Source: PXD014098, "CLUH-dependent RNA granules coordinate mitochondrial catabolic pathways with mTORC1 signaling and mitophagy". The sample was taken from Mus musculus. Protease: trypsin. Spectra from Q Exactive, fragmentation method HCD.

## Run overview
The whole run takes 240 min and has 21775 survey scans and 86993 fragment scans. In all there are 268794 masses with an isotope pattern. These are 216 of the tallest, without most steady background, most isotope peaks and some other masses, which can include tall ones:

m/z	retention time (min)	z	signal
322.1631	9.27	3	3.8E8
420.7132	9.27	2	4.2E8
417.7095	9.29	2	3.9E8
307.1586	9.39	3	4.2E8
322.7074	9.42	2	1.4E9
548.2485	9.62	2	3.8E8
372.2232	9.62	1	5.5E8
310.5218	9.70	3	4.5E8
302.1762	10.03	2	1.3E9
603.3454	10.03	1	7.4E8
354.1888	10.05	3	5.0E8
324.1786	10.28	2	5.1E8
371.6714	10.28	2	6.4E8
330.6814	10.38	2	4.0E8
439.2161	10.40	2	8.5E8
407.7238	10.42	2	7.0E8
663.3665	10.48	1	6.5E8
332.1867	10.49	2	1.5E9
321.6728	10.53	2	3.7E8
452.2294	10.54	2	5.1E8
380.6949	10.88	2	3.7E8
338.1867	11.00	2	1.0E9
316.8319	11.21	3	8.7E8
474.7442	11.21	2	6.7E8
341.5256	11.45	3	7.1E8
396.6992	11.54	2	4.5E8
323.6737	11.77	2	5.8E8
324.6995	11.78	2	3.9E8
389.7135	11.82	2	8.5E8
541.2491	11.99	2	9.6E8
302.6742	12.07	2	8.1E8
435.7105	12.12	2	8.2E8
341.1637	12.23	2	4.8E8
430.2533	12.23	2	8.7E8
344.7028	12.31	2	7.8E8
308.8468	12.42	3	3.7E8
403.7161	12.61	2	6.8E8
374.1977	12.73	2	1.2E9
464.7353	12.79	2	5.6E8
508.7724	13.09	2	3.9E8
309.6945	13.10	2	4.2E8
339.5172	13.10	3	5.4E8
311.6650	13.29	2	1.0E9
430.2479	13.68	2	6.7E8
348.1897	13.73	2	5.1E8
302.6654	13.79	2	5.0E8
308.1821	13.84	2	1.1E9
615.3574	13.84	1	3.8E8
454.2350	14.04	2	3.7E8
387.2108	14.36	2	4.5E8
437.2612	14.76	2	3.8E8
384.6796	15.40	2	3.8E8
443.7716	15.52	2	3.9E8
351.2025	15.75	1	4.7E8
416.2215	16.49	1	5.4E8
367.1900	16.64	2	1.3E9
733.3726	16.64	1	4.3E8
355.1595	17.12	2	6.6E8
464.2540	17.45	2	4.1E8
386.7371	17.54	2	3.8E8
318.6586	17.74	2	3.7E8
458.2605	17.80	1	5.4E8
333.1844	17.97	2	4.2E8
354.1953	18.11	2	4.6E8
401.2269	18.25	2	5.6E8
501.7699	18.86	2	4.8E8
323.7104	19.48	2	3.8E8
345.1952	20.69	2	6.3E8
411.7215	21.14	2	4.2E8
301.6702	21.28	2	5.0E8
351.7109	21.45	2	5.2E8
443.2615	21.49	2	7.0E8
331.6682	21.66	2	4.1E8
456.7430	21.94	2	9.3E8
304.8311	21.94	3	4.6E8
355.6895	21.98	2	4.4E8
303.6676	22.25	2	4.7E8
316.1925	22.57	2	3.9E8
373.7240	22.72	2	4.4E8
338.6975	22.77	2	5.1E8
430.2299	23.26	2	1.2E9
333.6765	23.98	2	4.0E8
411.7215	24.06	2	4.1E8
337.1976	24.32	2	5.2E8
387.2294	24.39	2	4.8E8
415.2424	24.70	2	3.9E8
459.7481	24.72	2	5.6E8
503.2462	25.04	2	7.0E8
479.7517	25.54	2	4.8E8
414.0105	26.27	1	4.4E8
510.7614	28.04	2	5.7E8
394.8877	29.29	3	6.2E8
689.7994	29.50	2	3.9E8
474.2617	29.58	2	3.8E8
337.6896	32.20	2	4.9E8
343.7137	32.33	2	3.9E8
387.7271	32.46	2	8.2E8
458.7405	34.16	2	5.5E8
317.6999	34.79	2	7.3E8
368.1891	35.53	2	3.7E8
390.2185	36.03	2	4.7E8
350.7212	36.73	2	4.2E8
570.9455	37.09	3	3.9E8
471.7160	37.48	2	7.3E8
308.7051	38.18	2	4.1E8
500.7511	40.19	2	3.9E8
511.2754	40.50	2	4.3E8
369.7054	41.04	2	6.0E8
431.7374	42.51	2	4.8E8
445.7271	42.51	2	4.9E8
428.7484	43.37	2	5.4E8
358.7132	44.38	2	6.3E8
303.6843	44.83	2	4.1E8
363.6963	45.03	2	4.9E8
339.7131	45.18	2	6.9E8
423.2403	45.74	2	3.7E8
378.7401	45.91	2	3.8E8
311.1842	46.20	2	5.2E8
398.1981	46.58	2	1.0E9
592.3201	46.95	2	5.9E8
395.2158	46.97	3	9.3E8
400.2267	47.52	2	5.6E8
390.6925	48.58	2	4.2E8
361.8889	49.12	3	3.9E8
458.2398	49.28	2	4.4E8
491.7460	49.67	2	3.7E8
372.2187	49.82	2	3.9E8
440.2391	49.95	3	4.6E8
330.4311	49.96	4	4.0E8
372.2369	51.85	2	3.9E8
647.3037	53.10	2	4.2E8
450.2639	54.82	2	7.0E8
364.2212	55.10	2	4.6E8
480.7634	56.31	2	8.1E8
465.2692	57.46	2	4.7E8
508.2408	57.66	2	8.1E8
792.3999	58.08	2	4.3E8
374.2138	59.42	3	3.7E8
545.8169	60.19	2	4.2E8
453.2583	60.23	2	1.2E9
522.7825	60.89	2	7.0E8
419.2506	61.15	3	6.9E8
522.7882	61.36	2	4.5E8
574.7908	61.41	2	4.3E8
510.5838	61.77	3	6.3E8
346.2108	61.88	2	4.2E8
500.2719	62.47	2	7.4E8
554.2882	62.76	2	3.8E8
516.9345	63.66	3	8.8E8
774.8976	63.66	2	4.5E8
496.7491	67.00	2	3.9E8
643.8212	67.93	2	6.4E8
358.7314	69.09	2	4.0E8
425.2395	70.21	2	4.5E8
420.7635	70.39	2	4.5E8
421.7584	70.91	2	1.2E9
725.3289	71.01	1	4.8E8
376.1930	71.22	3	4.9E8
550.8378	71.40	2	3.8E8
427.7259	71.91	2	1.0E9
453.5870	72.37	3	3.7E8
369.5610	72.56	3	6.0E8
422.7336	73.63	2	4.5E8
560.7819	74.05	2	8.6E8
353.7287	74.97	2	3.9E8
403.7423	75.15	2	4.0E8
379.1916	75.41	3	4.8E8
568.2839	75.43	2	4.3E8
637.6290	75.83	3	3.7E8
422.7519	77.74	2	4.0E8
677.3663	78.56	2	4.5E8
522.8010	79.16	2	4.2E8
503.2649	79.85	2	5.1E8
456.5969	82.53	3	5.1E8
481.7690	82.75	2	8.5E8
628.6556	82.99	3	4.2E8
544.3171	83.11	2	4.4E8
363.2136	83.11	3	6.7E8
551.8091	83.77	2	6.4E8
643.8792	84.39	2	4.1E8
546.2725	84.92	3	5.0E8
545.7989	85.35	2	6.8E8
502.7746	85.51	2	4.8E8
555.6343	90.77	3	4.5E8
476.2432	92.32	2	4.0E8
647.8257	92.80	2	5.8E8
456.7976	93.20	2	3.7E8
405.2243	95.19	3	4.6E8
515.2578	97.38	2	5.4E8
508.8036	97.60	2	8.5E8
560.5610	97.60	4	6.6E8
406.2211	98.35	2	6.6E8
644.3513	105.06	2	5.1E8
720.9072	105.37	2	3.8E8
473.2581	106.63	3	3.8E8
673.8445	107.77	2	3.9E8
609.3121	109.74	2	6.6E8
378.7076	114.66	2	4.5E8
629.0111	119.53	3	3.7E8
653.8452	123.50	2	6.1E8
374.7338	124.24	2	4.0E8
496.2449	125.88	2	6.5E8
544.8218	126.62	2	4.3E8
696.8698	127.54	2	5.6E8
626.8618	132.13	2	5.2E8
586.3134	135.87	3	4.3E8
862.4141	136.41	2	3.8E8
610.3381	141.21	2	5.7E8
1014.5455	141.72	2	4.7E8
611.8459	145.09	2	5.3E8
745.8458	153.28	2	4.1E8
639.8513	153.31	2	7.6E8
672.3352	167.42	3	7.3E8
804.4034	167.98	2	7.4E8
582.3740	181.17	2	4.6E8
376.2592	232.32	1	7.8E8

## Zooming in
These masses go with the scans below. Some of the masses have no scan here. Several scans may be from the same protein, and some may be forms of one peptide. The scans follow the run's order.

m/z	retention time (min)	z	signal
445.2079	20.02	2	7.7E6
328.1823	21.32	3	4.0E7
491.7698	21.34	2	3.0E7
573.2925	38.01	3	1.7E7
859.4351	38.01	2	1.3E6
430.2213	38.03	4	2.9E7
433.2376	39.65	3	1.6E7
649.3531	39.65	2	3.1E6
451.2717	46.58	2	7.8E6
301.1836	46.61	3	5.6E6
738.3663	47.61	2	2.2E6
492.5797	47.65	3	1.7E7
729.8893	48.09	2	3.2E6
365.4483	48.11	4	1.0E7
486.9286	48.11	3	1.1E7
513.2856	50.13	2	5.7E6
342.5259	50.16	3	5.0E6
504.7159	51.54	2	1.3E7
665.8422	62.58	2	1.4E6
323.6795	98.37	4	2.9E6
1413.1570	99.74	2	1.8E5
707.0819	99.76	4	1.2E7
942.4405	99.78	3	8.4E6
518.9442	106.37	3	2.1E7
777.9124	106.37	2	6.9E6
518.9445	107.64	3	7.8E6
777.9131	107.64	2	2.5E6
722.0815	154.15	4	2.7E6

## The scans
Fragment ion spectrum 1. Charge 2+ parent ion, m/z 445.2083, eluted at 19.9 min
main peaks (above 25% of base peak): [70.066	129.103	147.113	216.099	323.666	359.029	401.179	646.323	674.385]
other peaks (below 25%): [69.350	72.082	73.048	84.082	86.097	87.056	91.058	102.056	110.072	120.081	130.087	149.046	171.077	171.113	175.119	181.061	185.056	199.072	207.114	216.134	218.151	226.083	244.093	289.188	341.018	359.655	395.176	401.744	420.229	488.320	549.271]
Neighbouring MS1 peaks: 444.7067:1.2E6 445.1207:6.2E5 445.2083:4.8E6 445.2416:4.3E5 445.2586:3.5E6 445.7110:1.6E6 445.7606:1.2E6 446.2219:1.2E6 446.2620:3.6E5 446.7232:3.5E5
Ranked matches:
1. NEPEMAAK (prob. 99%)
From: Alpha-2-macroglobulin receptor-associated protein (Lrpap1, P55302)
Annotation:
147.113 y1
218.151 y2
289.188 y3
420.229 y4
549.271 y5
646.323 y6
323.666 y6^2
244.093 b2
129.103 y1-H2O
130.087 y1-NH3
226.083 b2-H2O
87.056 a1
216.099 a2
70.066 Imm-P
84.082 Imm-K-NH3
102.056 Imm-E

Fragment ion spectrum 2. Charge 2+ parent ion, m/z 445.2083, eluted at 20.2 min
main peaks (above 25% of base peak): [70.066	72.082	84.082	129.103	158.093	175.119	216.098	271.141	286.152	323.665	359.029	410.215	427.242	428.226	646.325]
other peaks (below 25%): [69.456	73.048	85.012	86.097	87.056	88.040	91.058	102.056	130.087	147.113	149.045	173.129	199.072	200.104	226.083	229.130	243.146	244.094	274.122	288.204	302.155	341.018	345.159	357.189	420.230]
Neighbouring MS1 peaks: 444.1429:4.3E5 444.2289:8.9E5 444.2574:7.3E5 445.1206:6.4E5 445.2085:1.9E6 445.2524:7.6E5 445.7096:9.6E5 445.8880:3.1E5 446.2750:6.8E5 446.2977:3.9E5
The same precursor as scan 1 and at about the same time. Recurring here: scan 1's b2, y1, y4, y6 and y6^2.
Ranked matches:
1. NEPEMAAK (prob. 80%)
2. other (prob. 20%)
From: Alpha-2-macroglobulin receptor-associated protein (Lrpap1, P55302), if the peptide is right
Annotation:
147.113 y1
420.230 y4
646.325 y6
323.665 y6^2
244.094 b2
129.103 y1-H2O
130.087 y1-NH3
226.083 b2-H2O
87.056 a1
216.098 a2
274.122 internal MAA
70.066 Imm-P
84.082 Imm-K-NH3
102.056 Imm-E

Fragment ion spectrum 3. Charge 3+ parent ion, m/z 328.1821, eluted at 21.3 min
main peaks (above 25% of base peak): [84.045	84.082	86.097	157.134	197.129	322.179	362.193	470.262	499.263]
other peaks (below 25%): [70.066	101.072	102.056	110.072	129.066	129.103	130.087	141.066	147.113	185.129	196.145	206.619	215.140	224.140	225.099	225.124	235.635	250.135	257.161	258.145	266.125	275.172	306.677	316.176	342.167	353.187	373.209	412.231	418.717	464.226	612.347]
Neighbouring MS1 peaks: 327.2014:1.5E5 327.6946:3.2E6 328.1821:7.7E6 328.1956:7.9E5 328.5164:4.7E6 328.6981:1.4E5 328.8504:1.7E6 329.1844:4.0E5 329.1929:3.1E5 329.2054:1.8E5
Ranked matches:
1. QLEISHQK (prob. 99%)
From: Alpha-2-macroglobulin receptor-associated protein (Lrpap1, P55302)
Annotation:
147.113 y1
275.172 y2
412.231 y3
206.619 y3^2
499.263 y4
250.135 y4^2
612.347 y5
306.677 y5^2
418.717 b7^2
129.103 y1-H2O
130.087 y1-NH3
257.161 y2-H2O
258.145 y2-NH3
362.193 y6-H2O^2
224.140 b2-H2O
225.124 b2-NH3
101.072 a1
322.179 precursor-H2O^3
225.099 internal SH
266.125 internal HQ
84.045 Imm-E-H2O
84.082 Imm-K-NH3
86.097 Imm-L/I
102.056 Imm-E
110.072 Imm-H

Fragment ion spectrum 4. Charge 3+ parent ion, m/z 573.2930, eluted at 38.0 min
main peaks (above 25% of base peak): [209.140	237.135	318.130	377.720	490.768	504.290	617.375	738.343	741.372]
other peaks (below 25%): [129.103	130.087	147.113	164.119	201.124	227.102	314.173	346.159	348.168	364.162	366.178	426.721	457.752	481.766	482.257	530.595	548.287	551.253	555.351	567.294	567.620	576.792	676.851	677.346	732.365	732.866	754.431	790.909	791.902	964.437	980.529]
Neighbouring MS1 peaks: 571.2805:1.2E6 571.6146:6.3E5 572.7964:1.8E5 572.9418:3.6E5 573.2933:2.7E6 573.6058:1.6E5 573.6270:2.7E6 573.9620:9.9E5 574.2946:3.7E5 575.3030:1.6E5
Ranked matches:
1. HVESIGDPEHISRNK (prob. 99%)
From: Alpha-2-macroglobulin receptor-associated protein (Lrpap1, P55302)
Annotation:
147.113 y1
504.290 y4
617.375 y5
754.431 y6
377.720 y6^2
980.529 y8
490.768 y8^2
548.287 y9^2
576.792 y10^2
676.851 y12^2
741.372 y13^2
790.909 y14^2
237.135 b2
366.178 b3
738.343 b7
964.437 b9
551.253 b10^2
129.103 y1-H2O
130.087 y1-NH3
481.766 y8-H2O^2
482.257 y8-NH3^2
732.365 y13-H2O^2
348.168 b3-H2O
209.140 a2
567.294 precursor-H2O^3
567.620 precursor-NH3^3
201.124 internal SI
227.102 internal PE
364.162 internal PEH
732.866 y13-H2O^2 M+1

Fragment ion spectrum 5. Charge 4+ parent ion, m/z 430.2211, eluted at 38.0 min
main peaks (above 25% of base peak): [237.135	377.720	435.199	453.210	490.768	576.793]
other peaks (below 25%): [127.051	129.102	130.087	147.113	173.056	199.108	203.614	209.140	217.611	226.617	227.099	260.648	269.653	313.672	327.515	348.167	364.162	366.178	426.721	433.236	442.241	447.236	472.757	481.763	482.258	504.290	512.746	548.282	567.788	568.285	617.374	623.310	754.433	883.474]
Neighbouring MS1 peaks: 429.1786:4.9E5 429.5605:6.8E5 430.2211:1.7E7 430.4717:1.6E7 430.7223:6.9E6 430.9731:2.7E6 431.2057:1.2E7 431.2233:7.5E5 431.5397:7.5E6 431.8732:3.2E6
The same neutral mass as scan 4, in a different charge state and at about the same time. The peaks in common include that scan's y1, y4, y5, y6, y6^2, y8^2, y9^2 and y10^2.
Ranked matches:
1. HVESIGDPEHISRNK (prob. 99%)
From: Alpha-2-macroglobulin receptor-associated protein (Lrpap1, P55302)
Annotation:
147.113 y1
504.290 y4
617.374 y5
754.433 y6
377.720 y6^2
883.474 y7
442.241 y7^2
490.768 y8^2
327.515 y8^3
548.282 y9^2
576.793 y10^2
237.135 b2
366.178 b3
453.210 b4
623.310 b6
129.102 y1-H2O
130.087 y1-NH3
433.236 y7-H2O^2
481.763 y8-H2O^2
482.258 y8-NH3^2
567.788 y10-H2O^2
568.285 y10-NH3^2
348.167 b3-H2O
435.199 b4-H2O
209.140 a2
173.056 internal GD
364.162 internal PEH

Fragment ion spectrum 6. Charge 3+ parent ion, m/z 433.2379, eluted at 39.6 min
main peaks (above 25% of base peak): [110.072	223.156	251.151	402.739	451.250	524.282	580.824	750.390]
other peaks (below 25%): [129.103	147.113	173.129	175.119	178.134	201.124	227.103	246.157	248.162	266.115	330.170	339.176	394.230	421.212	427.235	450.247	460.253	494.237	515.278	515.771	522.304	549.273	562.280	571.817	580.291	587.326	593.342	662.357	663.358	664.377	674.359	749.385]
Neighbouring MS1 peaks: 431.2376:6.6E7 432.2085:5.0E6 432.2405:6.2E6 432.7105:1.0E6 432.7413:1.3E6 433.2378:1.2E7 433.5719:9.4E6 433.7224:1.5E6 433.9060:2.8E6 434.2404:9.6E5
Ranked matches:
1. HLQDLSSRVSR (prob. 99%)
From: Alpha-2-macroglobulin receptor-associated protein (Lrpap1, P55302)
Annotation:
175.119 y1
402.739 y7^2
460.253 y8^2
524.282 y9^2
580.824 y10^2
251.151 b2
494.237 b4
587.326 y5-NH3
674.359 y6-NH3
394.230 y7-NH3^2
451.250 y8-H2O^2
515.278 y9-H2O^2
515.771 y9-NH3^2
571.817 y10-H2O^2
223.156 a2
427.235 precursor-H2O^3
173.129 internal LS-CO
201.124 internal LS
110.072 Imm-H

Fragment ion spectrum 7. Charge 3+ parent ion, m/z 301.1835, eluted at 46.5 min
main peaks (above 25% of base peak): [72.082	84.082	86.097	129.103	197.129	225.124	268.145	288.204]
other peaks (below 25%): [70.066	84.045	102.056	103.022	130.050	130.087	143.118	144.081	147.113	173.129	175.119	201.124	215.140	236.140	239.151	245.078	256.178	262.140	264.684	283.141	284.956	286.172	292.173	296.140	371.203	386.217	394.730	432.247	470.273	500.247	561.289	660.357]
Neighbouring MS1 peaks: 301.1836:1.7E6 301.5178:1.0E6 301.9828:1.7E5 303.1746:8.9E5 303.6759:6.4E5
Ranked matches:
1. LKVEGLDK (prob. 99%)
From: Alpha-2-macroglobulin receptor-associated protein (Lrpap1, P55302)
Annotation:
147.113 y1
262.140 y2
432.247 y4
561.289 y5
660.357 y6
394.730 y7^2
129.103 y1-H2O
130.087 y1-NH3
386.217 y7-NH3^2
72.082 Imm-V
84.045 Imm-E-H2O
84.082 Imm-K-NH3
86.097 Imm-L/I
102.056 Imm-E

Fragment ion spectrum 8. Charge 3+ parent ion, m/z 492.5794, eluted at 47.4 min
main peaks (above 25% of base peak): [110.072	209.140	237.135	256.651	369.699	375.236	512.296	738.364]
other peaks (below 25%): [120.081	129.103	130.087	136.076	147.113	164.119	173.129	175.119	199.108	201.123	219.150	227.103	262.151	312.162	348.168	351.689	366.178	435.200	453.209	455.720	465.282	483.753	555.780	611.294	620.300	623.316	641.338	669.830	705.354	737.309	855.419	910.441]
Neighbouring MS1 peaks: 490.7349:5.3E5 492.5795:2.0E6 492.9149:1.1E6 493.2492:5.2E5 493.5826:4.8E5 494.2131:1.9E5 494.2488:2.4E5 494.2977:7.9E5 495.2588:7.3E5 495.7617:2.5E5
Against scan 5, this peptide measures about 242.14 Da lighter. Recurring here: scan 5's b2, b3, b4 and b6. Shifted by that mass, divided by the ion's charge: that scan's y4 to 262.151 (y2 here), y5 to 375.236 (y3 here), y6 to 512.296 (y4 here), y6^2 to 256.651 (y4^2 here), y7 to 641.338 (y5 here).
Ranked matches:
1. HVESIGDPEHISR (prob. 99%)
From: Alpha-2-macroglobulin receptor-associated protein (Lrpap1, P55302)
Annotation:
175.119 y1
262.151 y2
375.236 y3
512.296 y4
256.651 y4^2
641.338 y5
369.699 y6^2
910.441 y8
455.720 y8^2
555.780 y10^2
620.300 y11^2
237.135 b2
366.178 b3
453.209 b4
623.316 b6
312.162 b6^2
611.294 y11-H2O^2
348.168 b3-H2O
435.200 b4-H2O
209.140 a2
738.364 precursor^2
173.129 internal SI-CO
199.108 internal PE-CO
201.123 internal SI
227.103 internal PE
110.072 Imm-H

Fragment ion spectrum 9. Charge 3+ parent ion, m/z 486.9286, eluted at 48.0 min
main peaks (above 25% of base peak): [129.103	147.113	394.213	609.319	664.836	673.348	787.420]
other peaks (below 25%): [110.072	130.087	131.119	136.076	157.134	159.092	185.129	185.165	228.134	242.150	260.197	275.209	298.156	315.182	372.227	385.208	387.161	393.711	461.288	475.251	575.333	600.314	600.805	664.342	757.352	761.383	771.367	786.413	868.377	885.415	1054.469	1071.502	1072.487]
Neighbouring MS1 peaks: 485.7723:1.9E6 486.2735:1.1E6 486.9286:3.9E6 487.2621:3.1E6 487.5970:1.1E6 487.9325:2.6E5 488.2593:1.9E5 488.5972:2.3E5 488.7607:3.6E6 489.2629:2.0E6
Ranked matches:
1. IQERDELNWKK (prob. 99%)
From: Alpha-2-macroglobulin receptor-associated protein (Lrpap1, P55302)
Annotation:
147.113 y1
275.209 y2
461.288 y3
575.333 y4
609.319 y9^2
673.348 y10^2
242.150 b2
771.367 b6
129.103 y1-H2O
130.087 y1-NH3
600.314 y9-H2O^2
600.805 y9-NH3^2
664.342 y10-H2O^2
664.836 y10-NH3^2
228.134 internal LN
315.182 internal WK
159.092 Imm-W

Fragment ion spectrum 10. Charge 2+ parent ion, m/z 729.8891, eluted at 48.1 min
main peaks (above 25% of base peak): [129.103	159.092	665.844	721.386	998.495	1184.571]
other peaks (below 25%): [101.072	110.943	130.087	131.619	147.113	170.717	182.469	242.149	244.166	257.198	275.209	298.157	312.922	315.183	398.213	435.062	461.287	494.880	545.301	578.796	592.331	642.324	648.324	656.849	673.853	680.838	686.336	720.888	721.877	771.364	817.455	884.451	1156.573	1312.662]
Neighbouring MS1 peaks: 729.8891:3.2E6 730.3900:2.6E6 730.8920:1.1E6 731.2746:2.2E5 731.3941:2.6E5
Same neutral mass as scan 9, in a different charge state and at about the same time. Shared peaks include scan 9's b2, b6, y1, y2 and y3.
Ranked matches:
1. IQERDELNWKK (prob. 99%)
From: Alpha-2-macroglobulin receptor-associated protein (Lrpap1, P55302)
Annotation:
147.113 y1
275.209 y2
461.287 y3
817.455 y6
242.149 b2
642.324 b5
771.364 b6
884.451 b7
998.495 b8
1184.571 b9
1312.662 b10
129.103 y1-H2O
130.087 y1-NH3
257.198 y2-H2O
648.324 b10-NH3^2
1156.573 a9
720.888 precursor-H2O^2
721.386 precursor-NH3^2
315.183 internal WK
101.072 Imm-Q
159.092 Imm-W

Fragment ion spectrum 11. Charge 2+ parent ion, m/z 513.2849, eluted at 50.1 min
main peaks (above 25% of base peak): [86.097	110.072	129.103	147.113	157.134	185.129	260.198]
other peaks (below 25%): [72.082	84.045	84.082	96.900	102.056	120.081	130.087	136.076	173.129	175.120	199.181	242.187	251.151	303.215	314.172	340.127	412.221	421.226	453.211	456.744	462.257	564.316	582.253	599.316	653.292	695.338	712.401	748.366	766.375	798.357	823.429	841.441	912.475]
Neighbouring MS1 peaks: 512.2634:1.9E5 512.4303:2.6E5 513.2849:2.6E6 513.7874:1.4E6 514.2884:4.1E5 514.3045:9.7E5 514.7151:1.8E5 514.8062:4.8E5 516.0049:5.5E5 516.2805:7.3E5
Ranked matches:
1. LAELHSDLK (prob. 99%)
From: Alpha-2-macroglobulin receptor-associated protein (Lrpap1, P55302)
Annotation:
147.113 y1
260.198 y2
462.257 y4
599.316 y5
712.401 y6
841.441 y7
421.226 y7^2
912.475 y8
456.744 y8^2
185.129 b2
314.172 b3
564.316 b5
766.375 b7
129.103 y1-H2O
130.087 y1-NH3
242.187 y2-H2O
823.429 y7-H2O
412.221 y7-H2O^2
748.366 b7-H2O
157.134 a2
251.151 internal LH
340.127 internal HSD
453.211 internal LHSD
84.045 Imm-E-H2O
84.082 Imm-K-NH3
86.097 Imm-L/I
102.056 Imm-E
110.072 Imm-H

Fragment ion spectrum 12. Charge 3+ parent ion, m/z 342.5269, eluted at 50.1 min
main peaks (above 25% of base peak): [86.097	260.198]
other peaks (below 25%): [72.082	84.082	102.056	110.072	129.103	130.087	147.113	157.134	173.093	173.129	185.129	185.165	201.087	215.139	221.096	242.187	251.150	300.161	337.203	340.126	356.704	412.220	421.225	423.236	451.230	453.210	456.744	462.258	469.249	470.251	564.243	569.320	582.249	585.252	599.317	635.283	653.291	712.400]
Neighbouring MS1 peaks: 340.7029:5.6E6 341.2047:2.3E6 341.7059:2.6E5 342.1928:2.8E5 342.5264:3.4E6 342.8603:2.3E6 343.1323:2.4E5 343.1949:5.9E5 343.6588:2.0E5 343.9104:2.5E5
The same neutral mass as scan 11, at another charge and at about the same time. Recurring here: that scan's b2, y1, y2, y4, y5, y6, y7^2 and y8^2.
Ranked matches:
1. LAELHSDLK (prob. 99%)
From: Alpha-2-macroglobulin receptor-associated protein (Lrpap1, P55302)
Annotation:
147.113 y1
260.198 y2
462.258 y4
599.317 y5
300.161 y5^2
712.400 y6
356.704 y6^2
421.225 y7^2
456.744 y8^2
185.129 b2
129.103 y1-H2O
130.087 y1-NH3
242.187 y2-H2O
412.220 y7-H2O^2
157.134 a2
173.093 internal AE-CO
201.087 internal AE
251.150 internal LH
340.126 internal HSD
451.230 internal AELH
453.210 internal LHSD
84.082 Imm-K-NH3
86.097 Imm-L/I
102.056 Imm-E
110.072 Imm-H

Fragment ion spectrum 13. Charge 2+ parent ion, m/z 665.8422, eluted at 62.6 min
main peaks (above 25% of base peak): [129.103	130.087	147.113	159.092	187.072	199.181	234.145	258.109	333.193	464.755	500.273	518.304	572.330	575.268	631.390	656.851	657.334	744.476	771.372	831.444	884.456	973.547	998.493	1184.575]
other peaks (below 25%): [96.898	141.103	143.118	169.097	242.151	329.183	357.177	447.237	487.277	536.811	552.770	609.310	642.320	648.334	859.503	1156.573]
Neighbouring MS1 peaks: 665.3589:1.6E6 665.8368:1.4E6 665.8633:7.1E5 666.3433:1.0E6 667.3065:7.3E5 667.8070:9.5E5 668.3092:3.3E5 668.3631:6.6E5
Relative to scan 10, the neutral mass is about 128.09 Da lighter. Recurring here: that scan's b2, b5, b6, b7, b8, b9 and y1. Moved by the same mass: that scan's y3 to 333.193 (y2 here).
Ranked matches:
1. IQERDELNWK (prob. 99%)
From: Alpha-2-macroglobulin receptor-associated protein (Lrpap1, P55302)
Annotation:
147.113 y1
333.193 y2
447.237 y3
242.151 b2
642.320 b5
771.372 b6
884.456 b7
998.493 b8
1184.575 b9
129.103 y1-H2O
130.087 y1-NH3
1156.573 a9
657.334 precursor-NH3^2
357.177 internal ELN
159.092 Imm-W

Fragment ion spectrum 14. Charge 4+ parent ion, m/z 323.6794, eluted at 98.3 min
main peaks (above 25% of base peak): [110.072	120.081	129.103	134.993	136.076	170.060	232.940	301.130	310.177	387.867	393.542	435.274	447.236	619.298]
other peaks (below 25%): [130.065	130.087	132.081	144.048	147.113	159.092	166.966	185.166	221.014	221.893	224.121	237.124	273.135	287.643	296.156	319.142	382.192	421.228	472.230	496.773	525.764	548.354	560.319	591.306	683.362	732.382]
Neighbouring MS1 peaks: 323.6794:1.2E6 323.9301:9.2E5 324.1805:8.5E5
Ranked matches:
1. LWREFLHYK (prob. 99%)
From: Alpha-2-macroglobulin receptor-associated protein (Lrpap1, P55302)
Annotation:
147.113 y1
310.177 y2
447.236 y3
224.121 y3^2
560.319 y4
496.773 y7^2
393.542 y8^3
732.382 b5
129.103 y1-H2O
130.087 y1-NH3
273.135 internal HY-CO
301.130 internal HY
472.230 internal WRE
619.298 internal WREF
110.072 Imm-H
120.081 Imm-F
136.076 Imm-Y
159.092 Imm-W

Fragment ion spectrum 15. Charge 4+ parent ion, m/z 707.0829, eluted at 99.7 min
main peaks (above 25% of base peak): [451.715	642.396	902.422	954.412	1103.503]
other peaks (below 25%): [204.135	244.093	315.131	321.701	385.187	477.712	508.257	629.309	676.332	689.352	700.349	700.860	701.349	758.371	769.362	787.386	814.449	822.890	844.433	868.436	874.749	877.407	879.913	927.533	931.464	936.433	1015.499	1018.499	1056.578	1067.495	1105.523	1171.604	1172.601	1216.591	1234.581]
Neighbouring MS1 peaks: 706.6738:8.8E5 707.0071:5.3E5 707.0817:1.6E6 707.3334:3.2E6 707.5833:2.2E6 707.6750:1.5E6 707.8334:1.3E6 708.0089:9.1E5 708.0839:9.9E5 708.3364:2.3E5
Ranked matches:
1. DAQMVHSNALNEDTQDELGDPRLEK (prob. 90%)
From: Alpha-2-macroglobulin receptor-associated protein (Lrpap1, P55302)
Annotation:
642.396 y5
321.701 y5^2
814.449 y7
927.533 y8
1056.578 y9
1171.604 y10
700.860 y12^2
758.371 y13^2
822.890 y14^2
879.913 y15^2
315.131 b3
954.412 b9
477.712 b9^2
1067.495 b10
244.093 internal NE
1172.601 y10 M+1

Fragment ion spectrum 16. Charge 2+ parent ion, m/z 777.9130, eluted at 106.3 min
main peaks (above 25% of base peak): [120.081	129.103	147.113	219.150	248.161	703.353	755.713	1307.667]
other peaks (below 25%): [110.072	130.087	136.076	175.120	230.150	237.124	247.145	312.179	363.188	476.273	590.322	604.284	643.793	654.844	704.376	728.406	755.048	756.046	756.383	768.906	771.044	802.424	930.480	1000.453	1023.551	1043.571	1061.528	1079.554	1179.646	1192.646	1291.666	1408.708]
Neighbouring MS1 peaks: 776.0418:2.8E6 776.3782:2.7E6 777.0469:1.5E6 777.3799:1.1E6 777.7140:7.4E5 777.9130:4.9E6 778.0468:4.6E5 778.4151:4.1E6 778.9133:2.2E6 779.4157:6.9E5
Ranked matches:
1. FVEGVYRVELDTK (prob. 99%)
From: Transthyretin (Ttr, P07309)
Annotation:
147.113 y1
248.161 y2
363.188 y3
476.273 y4
1023.551 y8
1179.646 y10
590.322 y10^2
654.844 y11^2
247.145 b2
1079.554 b9
1192.646 b10
1307.667 b11
1408.708 b12
129.103 y1-H2O
130.087 y1-NH3
230.150 y2-H2O
1291.666 y11-NH3
219.150 a2
768.906 precursor-H2O^2
120.081 Imm-F
136.076 Imm-Y

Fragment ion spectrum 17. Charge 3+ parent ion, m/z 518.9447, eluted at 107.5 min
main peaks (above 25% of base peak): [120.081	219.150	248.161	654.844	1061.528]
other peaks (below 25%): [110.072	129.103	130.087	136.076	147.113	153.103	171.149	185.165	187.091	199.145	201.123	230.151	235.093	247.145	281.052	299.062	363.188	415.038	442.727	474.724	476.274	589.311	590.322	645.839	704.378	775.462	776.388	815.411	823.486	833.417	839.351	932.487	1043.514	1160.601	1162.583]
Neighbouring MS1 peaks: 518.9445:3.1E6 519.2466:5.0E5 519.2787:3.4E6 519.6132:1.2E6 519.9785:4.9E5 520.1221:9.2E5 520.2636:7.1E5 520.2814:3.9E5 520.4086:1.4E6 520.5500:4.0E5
Same neutral mass as scan 16, at another charge. Shared peaks include scan 16's b2, y1, y2, y3, y4, y10^2 and y11^2.
Ranked matches:
1. FVEGVYRVELDTK (prob. 99%)
From: Transthyretin (Ttr, P07309)
Annotation:
147.113 y1
248.161 y2
363.188 y3
476.274 y4
704.378 y6
590.322 y10^2
654.844 y11^2
247.145 b2
129.103 y1-H2O
130.087 y1-NH3
230.151 y2-H2O
645.839 y11-H2O^2
219.150 a2
120.081 Imm-F
136.076 Imm-Y

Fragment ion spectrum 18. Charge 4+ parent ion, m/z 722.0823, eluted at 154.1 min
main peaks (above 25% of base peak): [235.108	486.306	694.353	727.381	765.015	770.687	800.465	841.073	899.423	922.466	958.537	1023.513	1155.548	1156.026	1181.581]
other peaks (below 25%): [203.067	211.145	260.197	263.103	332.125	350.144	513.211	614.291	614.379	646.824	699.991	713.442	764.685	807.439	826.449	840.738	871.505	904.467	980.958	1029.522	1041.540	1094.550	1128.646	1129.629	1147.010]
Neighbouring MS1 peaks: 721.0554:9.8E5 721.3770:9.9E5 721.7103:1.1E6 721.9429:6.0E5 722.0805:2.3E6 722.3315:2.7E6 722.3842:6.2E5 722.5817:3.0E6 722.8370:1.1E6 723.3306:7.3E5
Ranked matches: none found
A peptide near this m/z would explain some peaks: DFSATDLTEFAAR/2 at m/z 722.34, with b2 263.103, y6 694.353, y7 807.439, y8 922.466, y9 1023.513, y10 1094.550, y11 1181.581

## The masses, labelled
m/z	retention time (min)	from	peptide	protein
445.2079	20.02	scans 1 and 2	NEPEMAAK	Lrpap1
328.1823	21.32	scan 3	QLEISHQK	Lrpap1
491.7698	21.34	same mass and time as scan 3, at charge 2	QLEISHQK	Lrpap1
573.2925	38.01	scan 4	HVESIGDPEHISRNK	Lrpap1
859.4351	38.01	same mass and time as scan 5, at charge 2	HVESIGDPEHISRNK	Lrpap1
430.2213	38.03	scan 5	HVESIGDPEHISRNK	Lrpap1
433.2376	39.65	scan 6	HLQDLSSRVSR	Lrpap1
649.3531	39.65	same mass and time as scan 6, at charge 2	HLQDLSSRVSR	Lrpap1
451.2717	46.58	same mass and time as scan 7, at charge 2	LKVEGLDK	Lrpap1
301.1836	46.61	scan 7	LKVEGLDK	Lrpap1
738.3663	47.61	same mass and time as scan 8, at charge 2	HVESIGDPEHISR	Lrpap1
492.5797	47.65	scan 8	HVESIGDPEHISR	Lrpap1
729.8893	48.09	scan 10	IQERDELNWKK	Lrpap1
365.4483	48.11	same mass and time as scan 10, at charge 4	IQERDELNWKK	Lrpap1
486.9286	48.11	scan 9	IQERDELNWKK	Lrpap1
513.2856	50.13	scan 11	LAELHSDLK	Lrpap1
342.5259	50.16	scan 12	LAELHSDLK	Lrpap1
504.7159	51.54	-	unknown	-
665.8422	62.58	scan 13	IQERDELNWK	Lrpap1
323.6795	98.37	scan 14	LWREFLHYK	Lrpap1
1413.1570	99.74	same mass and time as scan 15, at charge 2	DAQMVHSNALNEDTQDELGDPRLEK	Lrpap1
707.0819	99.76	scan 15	DAQMVHSNALNEDTQDELGDPRLEK	Lrpap1
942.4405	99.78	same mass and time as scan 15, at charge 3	DAQMVHSNALNEDTQDELGDPRLEK	Lrpap1
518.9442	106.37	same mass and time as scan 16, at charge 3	FVEGVYRVELDTK	Ttr
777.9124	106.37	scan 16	FVEGVYRVELDTK	Ttr
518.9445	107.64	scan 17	FVEGVYRVELDTK	Ttr
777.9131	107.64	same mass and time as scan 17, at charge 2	FVEGVYRVELDTK	Ttr
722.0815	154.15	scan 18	unknown	-

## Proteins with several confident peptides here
- Scans 1, 3, 4, 5, 6, 7, 8, 9, 10, 11, 12, 13, 14 and 15: 11 peptides of Alpha-2-macroglobulin receptor-associated protein (Lrpap1, P55302). These scans cover residues 43-50, 79-106, 132-156, 175-183, 300-307, 310-324 and 344-354 of its 360 residues. Scan 2 may belong here too.